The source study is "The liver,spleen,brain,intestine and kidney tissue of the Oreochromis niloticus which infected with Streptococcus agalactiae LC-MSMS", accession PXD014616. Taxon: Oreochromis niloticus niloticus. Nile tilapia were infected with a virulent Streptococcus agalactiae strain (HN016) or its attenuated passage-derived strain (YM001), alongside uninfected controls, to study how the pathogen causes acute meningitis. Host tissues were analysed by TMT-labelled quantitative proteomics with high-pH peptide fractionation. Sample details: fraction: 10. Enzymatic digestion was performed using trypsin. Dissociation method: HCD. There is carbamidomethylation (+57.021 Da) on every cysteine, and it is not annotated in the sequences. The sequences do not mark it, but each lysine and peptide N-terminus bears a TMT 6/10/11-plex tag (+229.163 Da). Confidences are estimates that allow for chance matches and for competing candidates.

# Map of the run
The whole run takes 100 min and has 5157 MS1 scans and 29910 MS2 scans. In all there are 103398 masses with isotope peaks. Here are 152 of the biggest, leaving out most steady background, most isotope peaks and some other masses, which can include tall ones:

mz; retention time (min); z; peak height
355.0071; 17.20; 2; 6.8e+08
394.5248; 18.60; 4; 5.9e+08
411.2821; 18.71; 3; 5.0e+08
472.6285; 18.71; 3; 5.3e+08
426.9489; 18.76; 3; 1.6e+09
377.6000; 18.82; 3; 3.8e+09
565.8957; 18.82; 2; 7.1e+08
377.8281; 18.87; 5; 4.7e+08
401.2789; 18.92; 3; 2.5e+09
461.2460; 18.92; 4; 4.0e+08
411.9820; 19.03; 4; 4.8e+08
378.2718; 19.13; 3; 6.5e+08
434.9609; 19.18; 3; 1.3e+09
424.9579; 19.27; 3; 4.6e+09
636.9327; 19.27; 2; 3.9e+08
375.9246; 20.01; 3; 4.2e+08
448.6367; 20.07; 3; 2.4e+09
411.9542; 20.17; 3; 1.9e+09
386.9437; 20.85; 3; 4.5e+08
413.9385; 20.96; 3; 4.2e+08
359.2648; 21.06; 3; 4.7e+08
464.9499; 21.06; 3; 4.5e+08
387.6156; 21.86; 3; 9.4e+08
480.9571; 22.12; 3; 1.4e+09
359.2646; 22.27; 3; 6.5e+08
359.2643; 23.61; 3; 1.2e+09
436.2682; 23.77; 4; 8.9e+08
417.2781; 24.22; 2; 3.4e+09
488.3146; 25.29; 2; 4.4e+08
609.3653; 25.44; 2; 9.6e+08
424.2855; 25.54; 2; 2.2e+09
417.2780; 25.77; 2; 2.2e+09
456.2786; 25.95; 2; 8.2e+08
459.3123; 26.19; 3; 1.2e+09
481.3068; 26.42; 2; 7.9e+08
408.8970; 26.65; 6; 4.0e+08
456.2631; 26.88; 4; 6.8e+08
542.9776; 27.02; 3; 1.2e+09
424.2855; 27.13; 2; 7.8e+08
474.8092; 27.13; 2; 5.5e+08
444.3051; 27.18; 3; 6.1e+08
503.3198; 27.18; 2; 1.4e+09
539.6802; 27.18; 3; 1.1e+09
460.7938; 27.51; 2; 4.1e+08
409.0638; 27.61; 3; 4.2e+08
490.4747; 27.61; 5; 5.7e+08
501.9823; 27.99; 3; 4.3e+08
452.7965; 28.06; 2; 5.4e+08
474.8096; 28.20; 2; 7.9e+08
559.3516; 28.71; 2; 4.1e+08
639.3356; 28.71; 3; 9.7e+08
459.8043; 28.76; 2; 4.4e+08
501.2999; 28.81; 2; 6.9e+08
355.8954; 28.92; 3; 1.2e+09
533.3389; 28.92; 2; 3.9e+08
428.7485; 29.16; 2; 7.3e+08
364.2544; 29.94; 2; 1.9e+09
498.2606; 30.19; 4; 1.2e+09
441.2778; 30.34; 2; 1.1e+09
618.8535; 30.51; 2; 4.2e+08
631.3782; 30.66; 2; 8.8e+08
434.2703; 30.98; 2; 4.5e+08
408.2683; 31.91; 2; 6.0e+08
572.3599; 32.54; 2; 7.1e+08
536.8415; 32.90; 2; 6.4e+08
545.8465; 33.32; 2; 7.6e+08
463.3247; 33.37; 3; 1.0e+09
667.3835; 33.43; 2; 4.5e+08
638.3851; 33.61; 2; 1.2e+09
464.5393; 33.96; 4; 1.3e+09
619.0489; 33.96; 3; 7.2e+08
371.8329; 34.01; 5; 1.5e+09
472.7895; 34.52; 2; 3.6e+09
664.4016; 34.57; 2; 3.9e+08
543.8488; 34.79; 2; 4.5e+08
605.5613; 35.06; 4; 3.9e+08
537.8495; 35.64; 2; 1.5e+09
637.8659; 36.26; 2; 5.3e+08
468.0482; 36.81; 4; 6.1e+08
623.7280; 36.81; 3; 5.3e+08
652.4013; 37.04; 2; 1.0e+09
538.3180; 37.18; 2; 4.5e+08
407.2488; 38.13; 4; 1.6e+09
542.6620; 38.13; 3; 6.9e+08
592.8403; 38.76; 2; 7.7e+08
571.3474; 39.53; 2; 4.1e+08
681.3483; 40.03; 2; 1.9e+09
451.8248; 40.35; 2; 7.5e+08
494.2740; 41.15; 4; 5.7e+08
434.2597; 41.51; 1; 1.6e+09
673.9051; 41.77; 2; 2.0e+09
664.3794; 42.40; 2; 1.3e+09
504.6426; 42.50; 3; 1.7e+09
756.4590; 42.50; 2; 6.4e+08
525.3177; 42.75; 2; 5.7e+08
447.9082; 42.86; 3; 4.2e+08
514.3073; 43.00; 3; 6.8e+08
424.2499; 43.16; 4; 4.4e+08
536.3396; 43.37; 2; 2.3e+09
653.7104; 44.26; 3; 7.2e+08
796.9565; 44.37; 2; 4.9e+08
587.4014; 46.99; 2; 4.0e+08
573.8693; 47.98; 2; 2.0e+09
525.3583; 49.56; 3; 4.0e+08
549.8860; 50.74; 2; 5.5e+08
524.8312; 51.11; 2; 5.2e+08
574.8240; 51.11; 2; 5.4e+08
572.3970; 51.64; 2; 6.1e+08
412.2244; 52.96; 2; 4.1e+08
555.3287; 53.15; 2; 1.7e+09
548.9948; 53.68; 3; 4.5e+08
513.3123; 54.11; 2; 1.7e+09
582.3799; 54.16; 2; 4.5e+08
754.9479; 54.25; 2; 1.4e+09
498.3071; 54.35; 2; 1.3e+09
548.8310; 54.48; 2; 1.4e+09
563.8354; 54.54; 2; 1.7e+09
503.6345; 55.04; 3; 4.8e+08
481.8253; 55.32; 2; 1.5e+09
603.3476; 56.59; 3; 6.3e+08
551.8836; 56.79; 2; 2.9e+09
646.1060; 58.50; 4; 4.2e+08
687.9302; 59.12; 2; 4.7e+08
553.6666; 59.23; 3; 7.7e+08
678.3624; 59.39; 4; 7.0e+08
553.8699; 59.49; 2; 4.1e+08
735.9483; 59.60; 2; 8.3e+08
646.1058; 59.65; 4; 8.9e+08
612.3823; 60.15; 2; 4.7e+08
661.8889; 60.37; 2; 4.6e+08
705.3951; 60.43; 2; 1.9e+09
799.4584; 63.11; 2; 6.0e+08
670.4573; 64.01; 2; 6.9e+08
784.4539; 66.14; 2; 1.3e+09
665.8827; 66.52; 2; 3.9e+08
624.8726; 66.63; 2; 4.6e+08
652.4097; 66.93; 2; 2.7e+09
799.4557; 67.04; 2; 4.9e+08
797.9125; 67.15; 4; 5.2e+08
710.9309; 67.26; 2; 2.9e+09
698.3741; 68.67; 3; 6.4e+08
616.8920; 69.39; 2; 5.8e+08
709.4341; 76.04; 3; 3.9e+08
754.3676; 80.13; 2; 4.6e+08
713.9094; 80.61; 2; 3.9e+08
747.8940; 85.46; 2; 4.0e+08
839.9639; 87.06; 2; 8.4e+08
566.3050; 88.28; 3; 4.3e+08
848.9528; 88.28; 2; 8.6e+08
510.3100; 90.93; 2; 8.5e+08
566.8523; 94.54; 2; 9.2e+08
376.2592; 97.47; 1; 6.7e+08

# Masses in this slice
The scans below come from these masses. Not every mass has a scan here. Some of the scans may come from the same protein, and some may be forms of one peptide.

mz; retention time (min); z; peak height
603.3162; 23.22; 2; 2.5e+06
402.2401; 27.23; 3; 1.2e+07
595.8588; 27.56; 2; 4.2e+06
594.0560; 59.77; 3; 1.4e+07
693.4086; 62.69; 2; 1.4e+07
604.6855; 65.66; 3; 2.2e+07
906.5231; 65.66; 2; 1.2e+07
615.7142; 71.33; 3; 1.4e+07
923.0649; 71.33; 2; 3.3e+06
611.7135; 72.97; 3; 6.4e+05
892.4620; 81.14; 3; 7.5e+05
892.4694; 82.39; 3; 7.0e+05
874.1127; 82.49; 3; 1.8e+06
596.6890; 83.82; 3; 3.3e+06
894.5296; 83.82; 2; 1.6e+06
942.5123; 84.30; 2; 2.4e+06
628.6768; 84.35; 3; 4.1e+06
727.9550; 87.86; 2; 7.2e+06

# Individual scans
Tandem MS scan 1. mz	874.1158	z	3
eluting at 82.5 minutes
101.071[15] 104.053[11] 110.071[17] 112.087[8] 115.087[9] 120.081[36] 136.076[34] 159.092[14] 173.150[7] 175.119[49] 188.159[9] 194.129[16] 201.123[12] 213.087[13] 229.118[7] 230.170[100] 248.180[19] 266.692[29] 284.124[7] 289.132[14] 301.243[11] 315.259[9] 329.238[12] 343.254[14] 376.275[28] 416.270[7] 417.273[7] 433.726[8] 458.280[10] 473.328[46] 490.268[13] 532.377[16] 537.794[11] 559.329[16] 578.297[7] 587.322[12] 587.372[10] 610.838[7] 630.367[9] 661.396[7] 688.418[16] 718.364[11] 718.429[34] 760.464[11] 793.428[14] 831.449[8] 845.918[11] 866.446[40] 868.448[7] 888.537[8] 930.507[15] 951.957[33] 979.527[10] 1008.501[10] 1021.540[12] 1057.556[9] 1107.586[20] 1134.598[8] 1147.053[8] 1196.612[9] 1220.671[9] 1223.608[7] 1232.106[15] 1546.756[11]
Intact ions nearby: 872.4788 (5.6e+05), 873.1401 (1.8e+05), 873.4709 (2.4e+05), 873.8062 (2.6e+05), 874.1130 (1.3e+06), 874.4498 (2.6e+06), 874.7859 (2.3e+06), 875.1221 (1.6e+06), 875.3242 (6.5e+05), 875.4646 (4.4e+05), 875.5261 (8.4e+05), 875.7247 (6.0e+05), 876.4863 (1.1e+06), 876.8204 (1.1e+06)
ID: VEEMLSRPGEEGFPDLVTVMR, very high
Protein: Protein phosphatase 1B (PPM1B, I3IX31)
Fragment ions:
104.053,immonium M
112.087,immonium R-17
120.081,immonium F
175.119,y1
230.170,cleaved tag
284.124,int. PGE
289.132,y2-17
301.243,a1
329.238,b1
458.280,b2
537.794,b7(2+)
559.329,a3
587.322,b3
718.364,b4
718.429,y6
831.449,b5
845.918,b13(2+)
930.507,y8
951.957,b15(2+)
1008.501,b16(2+)
1057.556,b7-17
1134.598,y10
1223.608,b20(2+)
1546.756,y14

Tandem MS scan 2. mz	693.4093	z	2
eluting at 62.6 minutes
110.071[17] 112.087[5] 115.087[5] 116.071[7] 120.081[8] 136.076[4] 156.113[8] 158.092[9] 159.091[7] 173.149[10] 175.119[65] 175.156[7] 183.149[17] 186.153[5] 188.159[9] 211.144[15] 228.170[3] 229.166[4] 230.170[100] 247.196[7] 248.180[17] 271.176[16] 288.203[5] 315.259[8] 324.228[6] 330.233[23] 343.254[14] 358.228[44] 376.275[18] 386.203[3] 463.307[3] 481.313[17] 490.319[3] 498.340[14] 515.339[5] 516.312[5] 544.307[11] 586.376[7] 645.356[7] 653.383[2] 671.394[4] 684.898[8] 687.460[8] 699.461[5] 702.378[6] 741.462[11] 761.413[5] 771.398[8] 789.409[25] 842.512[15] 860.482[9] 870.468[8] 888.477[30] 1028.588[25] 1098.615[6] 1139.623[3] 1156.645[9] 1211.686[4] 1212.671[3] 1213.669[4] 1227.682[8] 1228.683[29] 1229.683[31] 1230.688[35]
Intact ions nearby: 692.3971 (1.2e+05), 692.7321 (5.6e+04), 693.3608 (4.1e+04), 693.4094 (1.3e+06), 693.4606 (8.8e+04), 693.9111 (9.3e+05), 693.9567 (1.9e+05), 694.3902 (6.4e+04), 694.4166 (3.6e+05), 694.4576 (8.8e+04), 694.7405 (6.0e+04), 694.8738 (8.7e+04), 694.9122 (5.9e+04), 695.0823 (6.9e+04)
ID: QLAEEAARLR, moderate
Protein: Plectin (pleca, A0A669DQE3), if the peptide is right
Fragment ions:
112.087,immonium R-17
158.092,y1-17
175.119,y1
230.170,cleaved tag
271.176,y2-17
288.203,y2
330.233,a1
358.228,b1
515.339,y4
586.376,y5
653.383,b4-18
671.394,b4
684.898,parent-17(2+)
1028.588,y9
1098.615,b8
1211.686,b9

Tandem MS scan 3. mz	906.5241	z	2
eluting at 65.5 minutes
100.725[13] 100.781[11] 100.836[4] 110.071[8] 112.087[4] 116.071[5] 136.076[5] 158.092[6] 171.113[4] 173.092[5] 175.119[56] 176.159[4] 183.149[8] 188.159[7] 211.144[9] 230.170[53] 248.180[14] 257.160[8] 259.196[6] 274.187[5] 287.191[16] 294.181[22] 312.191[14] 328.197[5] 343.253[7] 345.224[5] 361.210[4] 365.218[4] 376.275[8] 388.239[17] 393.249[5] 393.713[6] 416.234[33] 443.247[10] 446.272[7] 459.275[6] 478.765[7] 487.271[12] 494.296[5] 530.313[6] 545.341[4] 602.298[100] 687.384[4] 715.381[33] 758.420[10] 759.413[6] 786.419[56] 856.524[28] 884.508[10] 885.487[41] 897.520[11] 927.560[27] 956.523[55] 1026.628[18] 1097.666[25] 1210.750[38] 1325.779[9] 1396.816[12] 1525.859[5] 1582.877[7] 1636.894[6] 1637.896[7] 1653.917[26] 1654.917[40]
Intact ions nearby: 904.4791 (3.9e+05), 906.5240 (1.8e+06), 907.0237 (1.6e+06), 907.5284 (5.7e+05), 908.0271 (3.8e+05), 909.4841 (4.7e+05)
ID: GEADLAVAPLTVTAVR, very high
Protein: Glutamate receptor (PLCH2, I3KNB1)
Fragment ions:
112.087,immonium R-17
158.092,y1-17
171.113,int. AV
173.092,int. TA
175.119,y1
183.149,int. PL-28
211.144,int. PL
230.170,cleaved tag
257.160,y2-17
259.196,a1
274.187,y2
287.191,b1
294.181,int. PLT-18
312.191,int. PLT
328.197,y3-17
345.224,y3
388.239,a2
416.234,b2
446.272,y4
459.275,a3
487.271,b3
545.341,y5
602.298,b4
687.384,a5
715.381,b5
758.420,a6
786.419,b6
856.524,y8
885.487,b7
897.520,parent-18(2+)
927.560,y9
956.523,b8
1026.628,y10
1097.666,y11
1210.750,y12
1325.779,y13
1396.816,y14
1525.859,y15

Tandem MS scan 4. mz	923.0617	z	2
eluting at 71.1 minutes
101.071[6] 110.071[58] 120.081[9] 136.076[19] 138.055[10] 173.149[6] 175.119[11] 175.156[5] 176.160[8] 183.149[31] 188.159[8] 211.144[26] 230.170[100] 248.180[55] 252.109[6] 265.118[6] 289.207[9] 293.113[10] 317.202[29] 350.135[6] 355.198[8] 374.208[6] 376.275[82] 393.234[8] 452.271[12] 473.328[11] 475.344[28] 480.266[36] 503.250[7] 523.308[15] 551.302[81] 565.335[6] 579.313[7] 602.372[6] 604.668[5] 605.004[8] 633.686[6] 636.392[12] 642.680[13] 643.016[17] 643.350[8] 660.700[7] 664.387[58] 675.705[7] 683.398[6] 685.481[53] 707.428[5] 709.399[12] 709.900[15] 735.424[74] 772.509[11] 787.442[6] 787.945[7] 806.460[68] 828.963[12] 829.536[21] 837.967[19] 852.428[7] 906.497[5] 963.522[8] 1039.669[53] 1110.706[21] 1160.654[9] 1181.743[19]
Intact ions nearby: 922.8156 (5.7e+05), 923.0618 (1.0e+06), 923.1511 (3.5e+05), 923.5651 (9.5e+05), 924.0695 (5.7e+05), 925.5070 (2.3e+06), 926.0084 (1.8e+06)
ID: SYAIAAPLGSPLVK, very high
Protein: Glutamate receptor (PLCH2, I3KNB1)
Fragment ions:
136.076,immonium Y
183.149,int. PL-28
211.144,int. PL
230.170,cleaved tag
289.207,a1
317.202,b1
355.198,int. PLGS
376.275,y1
452.271,a2
475.344,y2
480.266,b2
523.308,a3
551.302,b3
565.335,int. PLGSPL
636.392,a4
664.387,b4
685.481,y4
707.428,a5
735.424,b5
772.509,y5
806.460,b6
829.536,y6
1039.669,y8
1110.706,y9
1160.654,b10
1181.743,y10

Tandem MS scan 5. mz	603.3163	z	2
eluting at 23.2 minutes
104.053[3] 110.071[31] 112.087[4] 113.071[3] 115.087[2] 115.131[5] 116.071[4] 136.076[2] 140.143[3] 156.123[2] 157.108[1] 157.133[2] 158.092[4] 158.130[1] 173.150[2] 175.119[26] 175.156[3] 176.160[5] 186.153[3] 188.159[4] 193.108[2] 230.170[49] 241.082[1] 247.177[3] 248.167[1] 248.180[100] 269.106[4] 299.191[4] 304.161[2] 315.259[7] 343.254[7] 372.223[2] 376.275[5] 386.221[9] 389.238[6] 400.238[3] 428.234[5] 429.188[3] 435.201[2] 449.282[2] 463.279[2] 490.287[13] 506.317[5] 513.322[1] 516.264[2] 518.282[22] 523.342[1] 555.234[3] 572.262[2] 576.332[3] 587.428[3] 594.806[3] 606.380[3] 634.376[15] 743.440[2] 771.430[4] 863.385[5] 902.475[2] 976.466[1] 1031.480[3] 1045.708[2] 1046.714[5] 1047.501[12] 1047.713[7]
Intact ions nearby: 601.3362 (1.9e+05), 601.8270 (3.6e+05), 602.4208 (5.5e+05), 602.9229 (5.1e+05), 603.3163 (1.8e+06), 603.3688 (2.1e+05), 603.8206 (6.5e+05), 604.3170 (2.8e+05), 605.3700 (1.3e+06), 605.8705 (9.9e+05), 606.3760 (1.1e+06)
ID: IYQHMER, very high
Protein: Glutamate receptor (PLCH2, I3KNB1)
Fragment ions:
104.053,immonium M
110.071,immonium H
112.087,immonium R-17
136.076,immonium Y
157.108,y1-18
158.092,y1-17
175.119,y1
230.170,cleaved tag
304.161,y2
315.259,a1
343.254,b1
386.221,b4(2+)
429.188,int. YQH
435.201,y3
506.317,b2
516.264,b6(2+)
555.234,y4-17
572.262,y4
594.806,parent-17(2+)
606.380,a3
634.376,b3
743.440,a4
771.430,b4
863.385,y6
902.475,b5

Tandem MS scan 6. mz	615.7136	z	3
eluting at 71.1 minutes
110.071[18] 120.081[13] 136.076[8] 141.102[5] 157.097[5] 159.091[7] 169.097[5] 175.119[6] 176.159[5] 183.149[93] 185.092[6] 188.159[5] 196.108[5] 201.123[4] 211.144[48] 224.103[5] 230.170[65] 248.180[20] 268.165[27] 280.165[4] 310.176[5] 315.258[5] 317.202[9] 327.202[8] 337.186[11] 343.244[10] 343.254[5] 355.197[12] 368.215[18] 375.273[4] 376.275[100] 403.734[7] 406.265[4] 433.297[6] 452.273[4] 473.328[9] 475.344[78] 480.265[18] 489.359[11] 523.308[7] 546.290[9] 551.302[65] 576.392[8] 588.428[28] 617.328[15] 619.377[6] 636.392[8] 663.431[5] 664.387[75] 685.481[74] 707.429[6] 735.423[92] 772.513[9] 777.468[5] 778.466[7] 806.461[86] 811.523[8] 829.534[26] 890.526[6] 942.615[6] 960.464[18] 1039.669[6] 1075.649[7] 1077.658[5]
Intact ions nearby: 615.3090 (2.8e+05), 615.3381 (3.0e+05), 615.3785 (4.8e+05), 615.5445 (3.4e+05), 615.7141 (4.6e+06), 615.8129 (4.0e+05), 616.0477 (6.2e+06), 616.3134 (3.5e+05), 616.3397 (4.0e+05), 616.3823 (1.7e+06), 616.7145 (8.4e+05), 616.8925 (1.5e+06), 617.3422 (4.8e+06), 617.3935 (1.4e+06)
Same neutral mass as scan 4, in a different charge state and at about the same time. Shared peaks include that scan's b5, b6, y1, y2, y4, y5, y6 and y8.
ID: SYAIAAPLGSPLVK, very high
Protein: Glutamate receptor (PLCH2, I3KNB1)
Fragment ions:
136.076,immonium Y
141.102,int. AP-28
157.097,int. SP-28
169.097,int. AP
183.149,int. PL-28
185.092,int. SP
211.144,int. PL
230.170,cleaved tag
268.165,int. PLG
317.202,b1
327.202,int. AIAA
343.244,y4(2+)
355.197,int. PLGS
376.275,y1
406.265,y6-18(2+)
452.273,a2
475.344,y2
480.265,b2
523.308,a3
551.302,b3
588.428,y3
636.392,a4
664.387,b4
685.481,y4
707.429,a5
735.423,b5
772.513,y5
778.466,a6
806.461,b6
811.523,y6-18
829.534,y6
942.615,y7
1039.669,y8

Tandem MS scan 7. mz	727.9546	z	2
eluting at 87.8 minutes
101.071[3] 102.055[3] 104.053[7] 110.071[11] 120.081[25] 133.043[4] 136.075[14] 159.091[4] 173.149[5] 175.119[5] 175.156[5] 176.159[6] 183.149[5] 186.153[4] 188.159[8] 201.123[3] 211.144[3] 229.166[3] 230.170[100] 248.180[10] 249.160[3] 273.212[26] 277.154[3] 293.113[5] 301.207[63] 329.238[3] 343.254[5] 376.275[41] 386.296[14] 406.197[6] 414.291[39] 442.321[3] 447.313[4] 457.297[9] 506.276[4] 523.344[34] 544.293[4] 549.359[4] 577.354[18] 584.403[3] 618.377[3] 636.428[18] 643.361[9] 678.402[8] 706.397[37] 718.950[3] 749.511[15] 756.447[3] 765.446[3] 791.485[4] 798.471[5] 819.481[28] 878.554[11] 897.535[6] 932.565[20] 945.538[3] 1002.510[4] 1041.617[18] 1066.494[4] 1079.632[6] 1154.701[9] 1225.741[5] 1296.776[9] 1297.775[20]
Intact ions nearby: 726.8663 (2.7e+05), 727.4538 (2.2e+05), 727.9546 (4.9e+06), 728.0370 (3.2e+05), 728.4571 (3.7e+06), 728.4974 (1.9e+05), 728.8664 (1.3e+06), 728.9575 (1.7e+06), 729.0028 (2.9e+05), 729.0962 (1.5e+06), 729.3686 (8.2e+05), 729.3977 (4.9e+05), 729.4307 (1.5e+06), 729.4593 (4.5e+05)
ID: AIYELLFK, very high
Protein: Plectin (pleca, A0A669DQE3)
Fragment ions:
102.055,immonium E
120.081,immonium F
136.075,immonium Y
230.170,cleaved tag
249.160,int. IY-28
273.212,a1
277.154,int. IY
293.113,int. YE
301.207,b1
376.275,y1
386.296,a2
406.197,int. IYE
414.291,b2
523.344,y2
549.359,a3
577.354,b3
636.428,y3
678.402,a4
706.397,b4
718.950,parent-18(2+)
749.511,y4
791.485,a5
819.481,b5
878.554,y5
932.565,b6
1041.617,y6
1079.632,b7
1154.701,y7

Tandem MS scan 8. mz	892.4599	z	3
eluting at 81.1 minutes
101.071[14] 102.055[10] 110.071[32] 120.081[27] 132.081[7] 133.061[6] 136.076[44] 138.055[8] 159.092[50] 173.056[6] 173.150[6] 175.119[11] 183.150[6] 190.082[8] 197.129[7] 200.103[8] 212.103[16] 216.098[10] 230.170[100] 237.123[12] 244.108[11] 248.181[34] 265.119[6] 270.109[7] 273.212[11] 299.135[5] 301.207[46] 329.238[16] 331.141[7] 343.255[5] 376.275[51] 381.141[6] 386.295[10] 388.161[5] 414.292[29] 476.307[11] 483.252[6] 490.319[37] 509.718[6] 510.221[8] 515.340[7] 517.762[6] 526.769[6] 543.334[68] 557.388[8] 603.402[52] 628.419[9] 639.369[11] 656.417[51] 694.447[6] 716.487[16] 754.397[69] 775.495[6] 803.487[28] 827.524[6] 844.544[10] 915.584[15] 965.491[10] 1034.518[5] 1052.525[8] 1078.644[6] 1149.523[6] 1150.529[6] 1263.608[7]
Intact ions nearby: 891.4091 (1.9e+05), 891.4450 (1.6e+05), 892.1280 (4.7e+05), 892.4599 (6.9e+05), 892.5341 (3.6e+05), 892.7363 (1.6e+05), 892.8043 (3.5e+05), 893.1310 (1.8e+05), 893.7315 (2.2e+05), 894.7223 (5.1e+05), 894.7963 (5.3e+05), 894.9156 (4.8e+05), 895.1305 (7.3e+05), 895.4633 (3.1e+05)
ID: VFYDPNSQEDATYAQILNK picked at isotope +1, high / VFYDPNSQ(deam)EDATYAQILNK, very low
Deamidation and a 13C precursor both add about 1 Da.
Protein: Plectin (pleca, A0A669DQE3)
Fragment ions for the leading candidate:
101.071,immonium Q
102.055,immonium E
120.081,immonium F
136.076,immonium Y
230.170,cleaved tag
299.135,int. PNS
329.238,b1
376.275,y1
476.307,b2
490.319,y2
603.402,y3
639.369,b3
716.487,y4
754.397,b4
827.524,y5-17
844.544,y5
915.584,y6
965.491,b6
1034.518,b7-18
1052.525,b7
1078.644,y7

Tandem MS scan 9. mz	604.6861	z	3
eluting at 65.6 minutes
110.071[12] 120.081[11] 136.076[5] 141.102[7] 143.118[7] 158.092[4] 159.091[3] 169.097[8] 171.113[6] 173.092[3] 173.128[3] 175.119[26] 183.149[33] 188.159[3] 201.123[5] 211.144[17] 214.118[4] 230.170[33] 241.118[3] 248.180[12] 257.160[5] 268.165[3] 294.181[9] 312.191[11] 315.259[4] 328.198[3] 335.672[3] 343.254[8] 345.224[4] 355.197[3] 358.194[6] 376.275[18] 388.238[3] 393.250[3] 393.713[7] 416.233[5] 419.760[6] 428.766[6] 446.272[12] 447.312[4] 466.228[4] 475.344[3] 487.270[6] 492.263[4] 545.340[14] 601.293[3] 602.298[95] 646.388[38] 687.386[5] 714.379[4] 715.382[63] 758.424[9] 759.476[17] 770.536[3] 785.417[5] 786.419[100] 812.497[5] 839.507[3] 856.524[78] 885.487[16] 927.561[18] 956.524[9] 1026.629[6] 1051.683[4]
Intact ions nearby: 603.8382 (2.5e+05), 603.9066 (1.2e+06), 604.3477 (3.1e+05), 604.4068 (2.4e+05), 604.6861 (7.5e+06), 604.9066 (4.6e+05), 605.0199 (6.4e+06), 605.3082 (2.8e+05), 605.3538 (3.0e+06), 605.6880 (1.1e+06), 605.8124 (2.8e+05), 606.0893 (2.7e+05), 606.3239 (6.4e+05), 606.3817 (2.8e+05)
The same neutral mass as scan 3, at another charge and at about the same time. Recurring here: that scan's b8, y1, y3, y4, y5, y8, y9 and y10.
ID: GEADLAVAPLTVTAVR, very high
Protein: Glutamate receptor (PLCH2, I3KNB1)
Fragment ions:
141.102,int. AP-28
143.118,int. AV-28
158.092,y1-17
169.097,int. AP
171.113,int. AV
173.092,int. TA
173.128,int. TV-28
175.119,y1
183.149,int. PL-28
201.123,int. TV
211.144,int. PL
230.170,cleaved tag
257.160,y2-17
268.165,int. VAP
294.181,int. PLT-18
312.191,int. PLT
328.198,y3-17
345.224,y3
388.238,a2
416.233,b2
419.760,y8-18(2+)
428.766,y8(2+)
446.272,y4
487.270,b3
545.340,y5
602.298,b4
646.388,y6
687.386,a5
715.382,b5
758.424,a6
759.476,y7
786.419,b6
856.524,y8
885.487,b7
927.561,y9
956.524,b8
1026.629,y10

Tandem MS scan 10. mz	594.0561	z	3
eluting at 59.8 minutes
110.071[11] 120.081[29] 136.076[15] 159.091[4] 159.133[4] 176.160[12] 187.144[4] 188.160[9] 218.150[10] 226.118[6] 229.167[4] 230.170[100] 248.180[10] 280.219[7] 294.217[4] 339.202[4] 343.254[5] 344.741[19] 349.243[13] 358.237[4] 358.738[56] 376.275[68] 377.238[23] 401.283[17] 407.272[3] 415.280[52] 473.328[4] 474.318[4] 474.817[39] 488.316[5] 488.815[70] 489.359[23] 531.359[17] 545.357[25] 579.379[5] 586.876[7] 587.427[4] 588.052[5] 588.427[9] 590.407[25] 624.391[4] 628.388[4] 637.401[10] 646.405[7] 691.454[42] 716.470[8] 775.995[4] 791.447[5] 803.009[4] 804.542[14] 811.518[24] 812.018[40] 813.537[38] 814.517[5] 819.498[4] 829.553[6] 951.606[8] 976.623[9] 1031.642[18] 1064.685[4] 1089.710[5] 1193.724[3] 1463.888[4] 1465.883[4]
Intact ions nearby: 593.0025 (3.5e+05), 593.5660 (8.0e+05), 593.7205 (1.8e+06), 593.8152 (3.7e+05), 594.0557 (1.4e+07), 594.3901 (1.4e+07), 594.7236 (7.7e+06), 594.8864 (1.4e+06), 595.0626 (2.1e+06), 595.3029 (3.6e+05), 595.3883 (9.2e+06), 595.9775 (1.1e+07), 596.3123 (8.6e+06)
ID: KELFITTIK, very high
Protein: Glutamate receptor (PLCH2, I3KNB1)
Fragment ions:
120.081,immonium F
230.170,cleaved tag
294.217,b1(2+)
358.738,b2(2+)
376.275,y1
415.280,b3(2+)
488.815,b4(2+)
489.359,y2
545.357,b5(2+)
586.876,b6-18(2+)
587.427,b1
588.052,parent-18(3+)
590.407,y3
637.401,b7-18(2+)
646.405,b7(2+)
691.454,y4
716.470,b2
804.542,y5
829.553,b3
951.606,y6
976.623,b4
1064.685,y7
1089.710,b5
1193.724,y8

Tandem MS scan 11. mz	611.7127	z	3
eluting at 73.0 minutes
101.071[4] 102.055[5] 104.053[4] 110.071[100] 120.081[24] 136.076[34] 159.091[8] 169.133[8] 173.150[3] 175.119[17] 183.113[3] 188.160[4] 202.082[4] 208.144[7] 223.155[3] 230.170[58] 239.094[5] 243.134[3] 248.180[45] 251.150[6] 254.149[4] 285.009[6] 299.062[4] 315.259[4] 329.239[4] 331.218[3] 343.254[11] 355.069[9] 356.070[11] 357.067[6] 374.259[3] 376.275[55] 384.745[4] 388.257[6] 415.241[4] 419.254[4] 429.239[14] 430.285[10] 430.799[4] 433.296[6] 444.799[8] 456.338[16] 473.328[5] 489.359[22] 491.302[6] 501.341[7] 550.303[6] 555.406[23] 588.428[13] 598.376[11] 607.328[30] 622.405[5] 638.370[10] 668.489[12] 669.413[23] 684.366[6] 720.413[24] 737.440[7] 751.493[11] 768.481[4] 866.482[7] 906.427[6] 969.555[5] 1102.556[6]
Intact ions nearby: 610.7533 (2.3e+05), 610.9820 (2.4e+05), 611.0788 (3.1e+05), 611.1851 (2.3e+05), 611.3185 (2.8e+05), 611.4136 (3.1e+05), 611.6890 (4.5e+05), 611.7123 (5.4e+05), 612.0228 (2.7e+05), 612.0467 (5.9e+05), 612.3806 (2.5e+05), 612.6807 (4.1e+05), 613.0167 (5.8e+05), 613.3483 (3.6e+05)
ID: TVPAAVSNIYVLK, very high
Protein: Fibronectin type-III domain-containing protein 3A (FNDC3A, A0A669F3K0)
Fragment ions:
136.076,immonium Y
230.170,cleaved tag
331.218,b1
376.275,y1
430.285,b2
489.359,y2
588.428,y3
598.376,b4
669.413,b5
751.493,y4
768.481,b6
969.555,b8

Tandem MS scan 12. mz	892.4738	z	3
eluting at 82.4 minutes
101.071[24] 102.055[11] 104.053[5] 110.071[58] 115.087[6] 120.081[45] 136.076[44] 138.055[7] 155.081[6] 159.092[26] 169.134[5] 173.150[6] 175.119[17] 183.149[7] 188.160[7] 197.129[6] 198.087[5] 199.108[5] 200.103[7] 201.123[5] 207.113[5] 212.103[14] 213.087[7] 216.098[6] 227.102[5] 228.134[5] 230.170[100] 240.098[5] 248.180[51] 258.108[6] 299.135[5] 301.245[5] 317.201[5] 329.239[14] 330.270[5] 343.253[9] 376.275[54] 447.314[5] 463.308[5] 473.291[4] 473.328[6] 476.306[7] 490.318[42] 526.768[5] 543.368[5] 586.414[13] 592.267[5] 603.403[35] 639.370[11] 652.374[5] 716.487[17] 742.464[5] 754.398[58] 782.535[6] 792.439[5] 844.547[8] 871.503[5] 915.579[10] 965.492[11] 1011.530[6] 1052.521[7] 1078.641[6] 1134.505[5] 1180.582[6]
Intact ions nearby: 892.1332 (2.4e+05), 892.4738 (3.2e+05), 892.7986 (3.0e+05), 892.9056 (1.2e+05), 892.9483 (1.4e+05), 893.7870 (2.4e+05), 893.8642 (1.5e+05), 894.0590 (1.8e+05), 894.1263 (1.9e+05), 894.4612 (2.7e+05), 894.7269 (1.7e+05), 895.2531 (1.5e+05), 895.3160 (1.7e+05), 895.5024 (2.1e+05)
ID: VFYDPNSQEDATYAQILNK picked at isotope +1, high
Protein: Plectin (pleca, A0A669DQE3)
Fragment ions:
101.071,immonium Q
102.055,immonium E
120.081,immonium F
136.076,immonium Y
198.087,int. SQ-18
200.103,int. AQ
212.103,int. PN
213.087,int. DP
216.098,int. SQ
228.134,int. LN
230.170,cleaved tag
240.098,int. QE-18
258.108,int. QE
299.135,int. PNS
301.245,a1
329.239,b1
376.275,y1
473.291,y2-17
476.306,b2
490.318,y2
603.403,y3
639.370,b3
716.487,y4
754.398,b4
844.547,y5
915.579,y6
965.492,b6
1052.521,b7
1078.641,y7
1180.582,b8

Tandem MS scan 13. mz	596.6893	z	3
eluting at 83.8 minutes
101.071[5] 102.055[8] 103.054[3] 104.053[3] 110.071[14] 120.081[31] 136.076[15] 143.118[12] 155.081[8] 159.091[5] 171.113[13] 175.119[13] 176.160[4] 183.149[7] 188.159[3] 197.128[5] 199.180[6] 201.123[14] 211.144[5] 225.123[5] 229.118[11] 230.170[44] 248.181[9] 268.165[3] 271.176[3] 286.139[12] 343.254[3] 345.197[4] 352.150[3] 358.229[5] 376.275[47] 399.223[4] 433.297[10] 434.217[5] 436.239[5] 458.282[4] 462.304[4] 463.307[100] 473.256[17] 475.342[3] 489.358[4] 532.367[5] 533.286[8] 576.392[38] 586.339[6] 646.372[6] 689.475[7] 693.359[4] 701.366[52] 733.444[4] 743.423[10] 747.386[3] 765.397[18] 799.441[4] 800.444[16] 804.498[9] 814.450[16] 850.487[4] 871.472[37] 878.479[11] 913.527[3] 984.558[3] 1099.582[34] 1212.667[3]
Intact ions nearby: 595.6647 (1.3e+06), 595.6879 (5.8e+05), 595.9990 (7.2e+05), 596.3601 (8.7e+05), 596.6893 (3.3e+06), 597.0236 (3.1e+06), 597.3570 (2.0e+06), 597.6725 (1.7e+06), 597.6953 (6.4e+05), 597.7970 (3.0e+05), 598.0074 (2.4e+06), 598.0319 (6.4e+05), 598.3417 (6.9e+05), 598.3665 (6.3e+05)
ID: QDLDLGLDLISK, very high
Protein: Mitochondrial import receptor subunit TOM70 (TOMM70, I3JTJ0)
Fragment ions:
101.071,immonium Q
143.118,int. LG-28
171.113,int. LG
201.123,int. IS
229.118,int. DL
230.170,cleaved tag
286.139,int. DLG
358.229,b1
376.275,y1
399.223,int. LDLG
463.307,y2
473.256,b2
576.392,y3
586.339,b3
689.475,y4
701.366,b4
804.498,y5
814.450,b5
871.472,b6
984.558,b7
1099.582,b8
1212.667,b9
Apparently also in the isolation window: DLYSGLIGPLVVCR (3+, m/z 597.67): y1 175.119, y3 434.217, b2 458.282, y4 533.286, y5 646.372, y6 743.423, b5 765.397, y7 800.444, b6 878.479, y8 913.527

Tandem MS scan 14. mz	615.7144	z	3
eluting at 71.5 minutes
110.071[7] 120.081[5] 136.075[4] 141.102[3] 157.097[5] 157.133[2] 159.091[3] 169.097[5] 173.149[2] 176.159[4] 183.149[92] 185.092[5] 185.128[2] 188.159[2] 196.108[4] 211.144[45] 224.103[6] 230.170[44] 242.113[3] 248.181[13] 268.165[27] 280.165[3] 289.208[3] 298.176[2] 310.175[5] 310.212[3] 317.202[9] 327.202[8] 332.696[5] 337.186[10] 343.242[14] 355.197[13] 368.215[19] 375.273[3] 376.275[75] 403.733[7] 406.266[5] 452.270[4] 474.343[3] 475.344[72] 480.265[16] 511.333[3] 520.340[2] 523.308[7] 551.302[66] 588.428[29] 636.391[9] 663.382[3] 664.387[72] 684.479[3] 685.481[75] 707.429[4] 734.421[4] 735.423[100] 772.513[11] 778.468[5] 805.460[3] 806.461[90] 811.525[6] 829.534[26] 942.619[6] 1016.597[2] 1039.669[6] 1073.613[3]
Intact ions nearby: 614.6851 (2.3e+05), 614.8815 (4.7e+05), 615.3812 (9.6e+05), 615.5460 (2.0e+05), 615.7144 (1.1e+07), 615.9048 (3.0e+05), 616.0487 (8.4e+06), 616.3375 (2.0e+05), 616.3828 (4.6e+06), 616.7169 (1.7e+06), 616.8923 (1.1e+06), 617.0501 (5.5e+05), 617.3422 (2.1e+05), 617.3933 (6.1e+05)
The same precursor as scan 6 and at about the same time. The peaks in common include scan 6's y2, y3, y4, y4(2+), y5, y6, y7 and y8.
ID: SYAIAAPLGSPLVK, very high
Protein: Glutamate receptor (PLCH2, I3KNB1)
Fragment ions:
136.075,immonium Y
141.102,int. AP-28
157.097,int. SP-28
157.133,int. AI-28
169.097,int. AP
183.149,int. PL-28
185.092,int. SP
185.128,int. AI
211.144,int. PL
224.103,int. GSP-18
230.170,cleaved tag
242.113,int. GSP
268.165,int. PLG
280.165,int. SPL-18
289.208,a1
298.176,int. SPL
310.212,int. PLV
317.202,b1
327.202,int. AIAA
343.242,y4(2+)
355.197,int. PLGS
376.275,y1
406.266,y6-18(2+)
452.270,a2
475.344,y2
480.265,b2
511.333,y8-18(2+)
520.340,y8(2+)
523.308,a3
551.302,b3
588.428,y3
636.391,a4
664.387,b4
685.481,y4
707.429,a5
735.423,b5
772.513,y5
778.468,a6
806.461,b6
811.525,y6-18
829.534,y6
942.619,y7
1016.597,b8
1039.669,y8
1073.613,b9

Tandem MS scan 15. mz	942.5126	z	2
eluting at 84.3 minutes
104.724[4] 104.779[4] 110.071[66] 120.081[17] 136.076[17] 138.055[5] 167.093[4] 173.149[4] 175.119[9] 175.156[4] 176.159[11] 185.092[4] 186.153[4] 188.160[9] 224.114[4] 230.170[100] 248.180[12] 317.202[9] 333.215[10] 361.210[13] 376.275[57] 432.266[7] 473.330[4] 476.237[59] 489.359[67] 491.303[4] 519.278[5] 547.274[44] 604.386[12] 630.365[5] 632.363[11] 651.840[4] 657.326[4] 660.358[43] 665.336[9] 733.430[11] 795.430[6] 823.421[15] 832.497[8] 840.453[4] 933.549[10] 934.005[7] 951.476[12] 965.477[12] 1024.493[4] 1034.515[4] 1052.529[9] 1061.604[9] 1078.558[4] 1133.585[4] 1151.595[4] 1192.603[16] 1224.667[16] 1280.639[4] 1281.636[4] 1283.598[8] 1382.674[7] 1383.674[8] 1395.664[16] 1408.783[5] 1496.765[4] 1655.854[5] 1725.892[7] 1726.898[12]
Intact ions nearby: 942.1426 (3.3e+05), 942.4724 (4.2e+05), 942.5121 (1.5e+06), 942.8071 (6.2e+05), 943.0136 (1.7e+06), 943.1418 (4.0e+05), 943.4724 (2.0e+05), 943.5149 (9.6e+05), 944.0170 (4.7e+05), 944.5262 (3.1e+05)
ID: MDAIYQTVEDIK, very high
Protein: Succinate dehydrogenase [ubiquinone] flavoprotein subunit, mitochondrial (SDHA, I3JJX8)
Fragment ions:
136.076,immonium Y
230.170,cleaved tag
333.215,a1
361.210,b1
376.275,y1
476.237,b2
489.359,y2
519.278,a3
547.274,b3
604.386,y3
632.363,a4
660.358,b4
733.430,y4
795.430,a5
823.421,b5
832.497,y5
933.549,y6
934.005,parent-17(2+)
951.476,b6
1034.515,b7-18
1052.529,b7
1061.604,y7
1133.585,b8-18
1151.595,b8
1224.667,y8
1280.639,b9
1281.636,b9 13C
1395.664,b10
1408.783,y10

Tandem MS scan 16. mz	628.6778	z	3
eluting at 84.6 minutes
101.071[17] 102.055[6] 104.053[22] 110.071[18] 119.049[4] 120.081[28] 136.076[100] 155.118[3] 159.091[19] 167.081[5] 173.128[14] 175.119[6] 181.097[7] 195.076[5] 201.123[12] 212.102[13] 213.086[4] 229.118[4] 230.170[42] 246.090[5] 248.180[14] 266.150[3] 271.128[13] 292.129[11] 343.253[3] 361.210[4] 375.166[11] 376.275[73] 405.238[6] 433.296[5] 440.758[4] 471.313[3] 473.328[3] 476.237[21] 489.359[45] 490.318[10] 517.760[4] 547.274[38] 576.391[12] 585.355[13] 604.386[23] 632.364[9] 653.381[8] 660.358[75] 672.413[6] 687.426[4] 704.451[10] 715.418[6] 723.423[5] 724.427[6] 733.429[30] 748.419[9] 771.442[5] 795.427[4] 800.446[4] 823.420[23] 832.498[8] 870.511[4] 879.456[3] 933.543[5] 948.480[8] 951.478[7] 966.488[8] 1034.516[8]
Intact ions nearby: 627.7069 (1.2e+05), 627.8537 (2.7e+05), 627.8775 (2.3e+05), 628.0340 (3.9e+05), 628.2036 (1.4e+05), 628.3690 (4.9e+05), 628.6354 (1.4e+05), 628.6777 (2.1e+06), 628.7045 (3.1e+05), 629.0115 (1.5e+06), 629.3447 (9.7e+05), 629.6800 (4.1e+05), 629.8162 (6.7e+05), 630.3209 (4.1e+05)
Same neutral mass as scan 15, in a different charge state and at about the same time. Shared peaks include that scan's b5, b6, y1, y2, y3, y4, y5 and y6.
ID: MDAIYQTVEDIK, very high
Protein: Succinate dehydrogenase [ubiquinone] flavoprotein subunit, mitochondrial (SDHA, I3JJX8)
Fragment ions:
101.071,immonium Q
102.055,immonium E
104.053,immonium M
136.076,immonium Y
173.128,int. TV-28
201.123,int. TV
229.118,int. VE
230.170,cleaved tag
292.129,int. YQ
361.210,b1
376.275,y1
476.237,b2
489.359,y2
547.274,b3
604.386,y3
632.364,a4
660.358,b4
715.418,y4-18
733.429,y4
795.427,a5
823.420,b5
832.498,y5
933.543,y6
951.478,b6
1034.516,b7-18

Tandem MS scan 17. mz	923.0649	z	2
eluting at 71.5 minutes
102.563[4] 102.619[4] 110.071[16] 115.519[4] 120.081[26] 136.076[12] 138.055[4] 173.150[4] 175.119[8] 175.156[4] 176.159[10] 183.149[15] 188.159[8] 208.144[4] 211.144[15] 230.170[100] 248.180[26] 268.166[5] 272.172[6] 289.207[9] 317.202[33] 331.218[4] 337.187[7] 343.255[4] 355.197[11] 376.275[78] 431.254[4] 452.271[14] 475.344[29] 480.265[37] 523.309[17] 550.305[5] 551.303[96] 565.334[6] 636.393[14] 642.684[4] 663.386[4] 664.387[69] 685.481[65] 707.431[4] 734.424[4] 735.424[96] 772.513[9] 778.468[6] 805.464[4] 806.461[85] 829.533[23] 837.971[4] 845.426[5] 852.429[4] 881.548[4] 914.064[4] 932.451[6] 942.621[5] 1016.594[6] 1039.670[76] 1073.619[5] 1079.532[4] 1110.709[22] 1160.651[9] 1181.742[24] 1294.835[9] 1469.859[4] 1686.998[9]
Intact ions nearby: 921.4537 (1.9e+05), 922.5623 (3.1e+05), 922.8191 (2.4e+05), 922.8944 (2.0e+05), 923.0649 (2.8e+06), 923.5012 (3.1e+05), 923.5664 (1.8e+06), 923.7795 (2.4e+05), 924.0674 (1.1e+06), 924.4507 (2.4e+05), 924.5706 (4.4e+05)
The same neutral mass as scan 6, in a different charge state and at about the same time. The peaks in common include scan 6's b6, y1, y2, y4, y5, y6, y7 and y8.
ID: SYAIAAPLGSPLVK, very high
Protein: Glutamate receptor (PLCH2, I3KNB1)
Fragment ions:
136.076,immonium Y
183.149,int. PL-28
211.144,int. PL
230.170,cleaved tag
268.166,int. PLG
289.207,a1
317.202,b1
355.197,int. PLGS
376.275,y1
452.271,a2
475.344,y2
480.265,b2
523.309,a3
551.303,b3
565.334,int. PLGSPL
636.393,a4
664.387,b4
685.481,y4
707.431,a5
735.424,b5
772.513,y5
778.468,a6
806.461,b6
829.533,y6
914.064,parent-18(2+)
942.621,y7
1016.594,b8
1039.670,y8
1073.619,b9
1110.709,y9
1160.651,b10
1181.742,y10
1294.835,y11
1469.859,b13

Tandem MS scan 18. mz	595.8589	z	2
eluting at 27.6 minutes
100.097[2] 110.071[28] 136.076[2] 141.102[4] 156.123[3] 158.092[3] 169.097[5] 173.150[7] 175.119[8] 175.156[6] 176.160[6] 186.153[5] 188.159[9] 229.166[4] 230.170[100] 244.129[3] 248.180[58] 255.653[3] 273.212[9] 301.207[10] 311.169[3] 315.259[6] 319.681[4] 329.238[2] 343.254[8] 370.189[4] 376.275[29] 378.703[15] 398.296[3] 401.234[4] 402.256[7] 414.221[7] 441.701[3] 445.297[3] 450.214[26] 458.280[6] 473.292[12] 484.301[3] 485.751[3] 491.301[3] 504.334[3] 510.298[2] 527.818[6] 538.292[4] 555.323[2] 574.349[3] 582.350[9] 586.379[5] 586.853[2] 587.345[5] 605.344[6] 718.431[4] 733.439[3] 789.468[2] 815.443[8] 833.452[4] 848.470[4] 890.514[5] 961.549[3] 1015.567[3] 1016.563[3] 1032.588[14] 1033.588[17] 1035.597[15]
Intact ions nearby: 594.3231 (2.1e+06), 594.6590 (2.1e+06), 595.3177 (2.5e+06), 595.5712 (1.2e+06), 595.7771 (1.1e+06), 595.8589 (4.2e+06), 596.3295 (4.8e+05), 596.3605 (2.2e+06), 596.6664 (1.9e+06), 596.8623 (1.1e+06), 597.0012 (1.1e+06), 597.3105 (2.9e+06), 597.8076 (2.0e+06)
ID: ATAINDK, very high
Protein: Plectin (pleca, A0A669DQE3)
Fragment ions:
230.170,cleaved tag
273.212,a1
301.207,b1
376.275,y1
402.256,b2
445.297,a3
473.292,b3
491.301,y2
586.379,b4
586.853,parent-18(2+)
587.345,parent-17(2+)
605.344,y3
718.431,y4
789.468,y5
815.443,b6
890.514,y6

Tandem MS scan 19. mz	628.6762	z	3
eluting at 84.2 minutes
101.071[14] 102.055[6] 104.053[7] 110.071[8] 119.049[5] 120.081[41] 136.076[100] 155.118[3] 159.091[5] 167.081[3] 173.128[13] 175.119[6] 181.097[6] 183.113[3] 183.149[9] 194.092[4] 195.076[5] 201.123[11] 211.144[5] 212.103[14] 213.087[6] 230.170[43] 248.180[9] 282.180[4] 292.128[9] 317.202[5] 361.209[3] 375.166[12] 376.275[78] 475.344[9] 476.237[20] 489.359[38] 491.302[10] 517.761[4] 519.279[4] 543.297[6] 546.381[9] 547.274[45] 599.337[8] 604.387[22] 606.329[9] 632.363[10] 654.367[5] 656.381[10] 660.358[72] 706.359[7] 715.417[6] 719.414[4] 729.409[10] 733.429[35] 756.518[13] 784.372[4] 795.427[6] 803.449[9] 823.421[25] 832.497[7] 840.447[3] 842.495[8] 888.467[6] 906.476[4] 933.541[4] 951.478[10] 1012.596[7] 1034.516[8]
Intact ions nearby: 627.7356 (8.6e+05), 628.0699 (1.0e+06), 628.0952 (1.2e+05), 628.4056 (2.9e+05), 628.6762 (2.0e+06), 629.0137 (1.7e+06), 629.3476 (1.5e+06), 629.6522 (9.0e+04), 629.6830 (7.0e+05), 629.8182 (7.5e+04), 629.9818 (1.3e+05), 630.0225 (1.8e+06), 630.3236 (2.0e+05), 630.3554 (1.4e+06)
The same neutral mass as scan 15, at another charge and at about the same time. Recurring here: that scan's b5, b6, y1, y2, y3, y4, y5 and y6.
ID: MDAIYQTVEDIK, very high
Protein: Succinate dehydrogenase [ubiquinone] flavoprotein subunit, mitochondrial (SDHA, I3JJX8)
Fragment ions:
101.071,immonium Q
102.055,immonium E
104.053,immonium M
136.076,immonium Y
173.128,int. TV-28
183.113,int. TV-18
201.123,int. TV
230.170,cleaved tag
292.128,int. YQ
361.209,b1
376.275,y1
476.237,b2
489.359,y2
519.279,a3
547.274,b3
604.387,y3
632.363,a4
660.358,b4
715.417,y4-18
733.429,y4
795.427,a5
823.421,b5
832.497,y5
933.541,y6
951.478,b6
1034.516,b7-18

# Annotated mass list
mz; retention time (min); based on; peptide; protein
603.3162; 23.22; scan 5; IYQHMER; PLCH2
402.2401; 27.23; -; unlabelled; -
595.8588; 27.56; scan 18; ATAINDK; pleca
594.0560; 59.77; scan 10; KELFITTIK; PLCH2
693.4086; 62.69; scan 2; QLAEEAARLR (uncertain); pleca, if the peptide is right
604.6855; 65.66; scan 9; GEADLAVAPLTVTAVR; PLCH2
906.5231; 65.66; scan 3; GEADLAVAPLTVTAVR; PLCH2
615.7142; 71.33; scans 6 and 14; SYAIAAPLGSPLVK; PLCH2
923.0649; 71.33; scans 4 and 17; SYAIAAPLGSPLVK; PLCH2
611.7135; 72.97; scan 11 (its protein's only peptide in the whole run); TVPAAVSNIYVLK; FNDC3A (rests on one peptide)
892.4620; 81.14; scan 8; VFYDPNSQEDATYAQILNK picked at isotope +1; pleca
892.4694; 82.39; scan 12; VFYDPNSQEDATYAQILNK picked at isotope +1; pleca
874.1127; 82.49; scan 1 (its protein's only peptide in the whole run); VEEMLSRPGEEGFPDLVTVMR; PPM1B (rests on one peptide)
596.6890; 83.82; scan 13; QDLDLGLDLISK; TOMM70
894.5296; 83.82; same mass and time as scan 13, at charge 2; QDLDLGLDLISK; TOMM70
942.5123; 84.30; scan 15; MDAIYQTVEDIK; SDHA
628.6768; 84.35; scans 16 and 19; MDAIYQTVEDIK; SDHA
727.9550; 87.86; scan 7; AIYELLFK; pleca

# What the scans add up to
- Scans 3, 4, 5, 6, 9, 10, 14 and 17: 4 peptides of Glutamate receptor (PLCH2, I3KNB1). These scans cover residues 152-160, 220-235, 410-416 and 466-479 of its 589 residues.
- Scans 7, 8, 12 and 18: 3 peptides of Plectin (pleca, A0A669DQE3). These scans cover residues 14-21, 1627-1633 and 3650-3668 of its 5000 residues. Scan 2 may belong here too.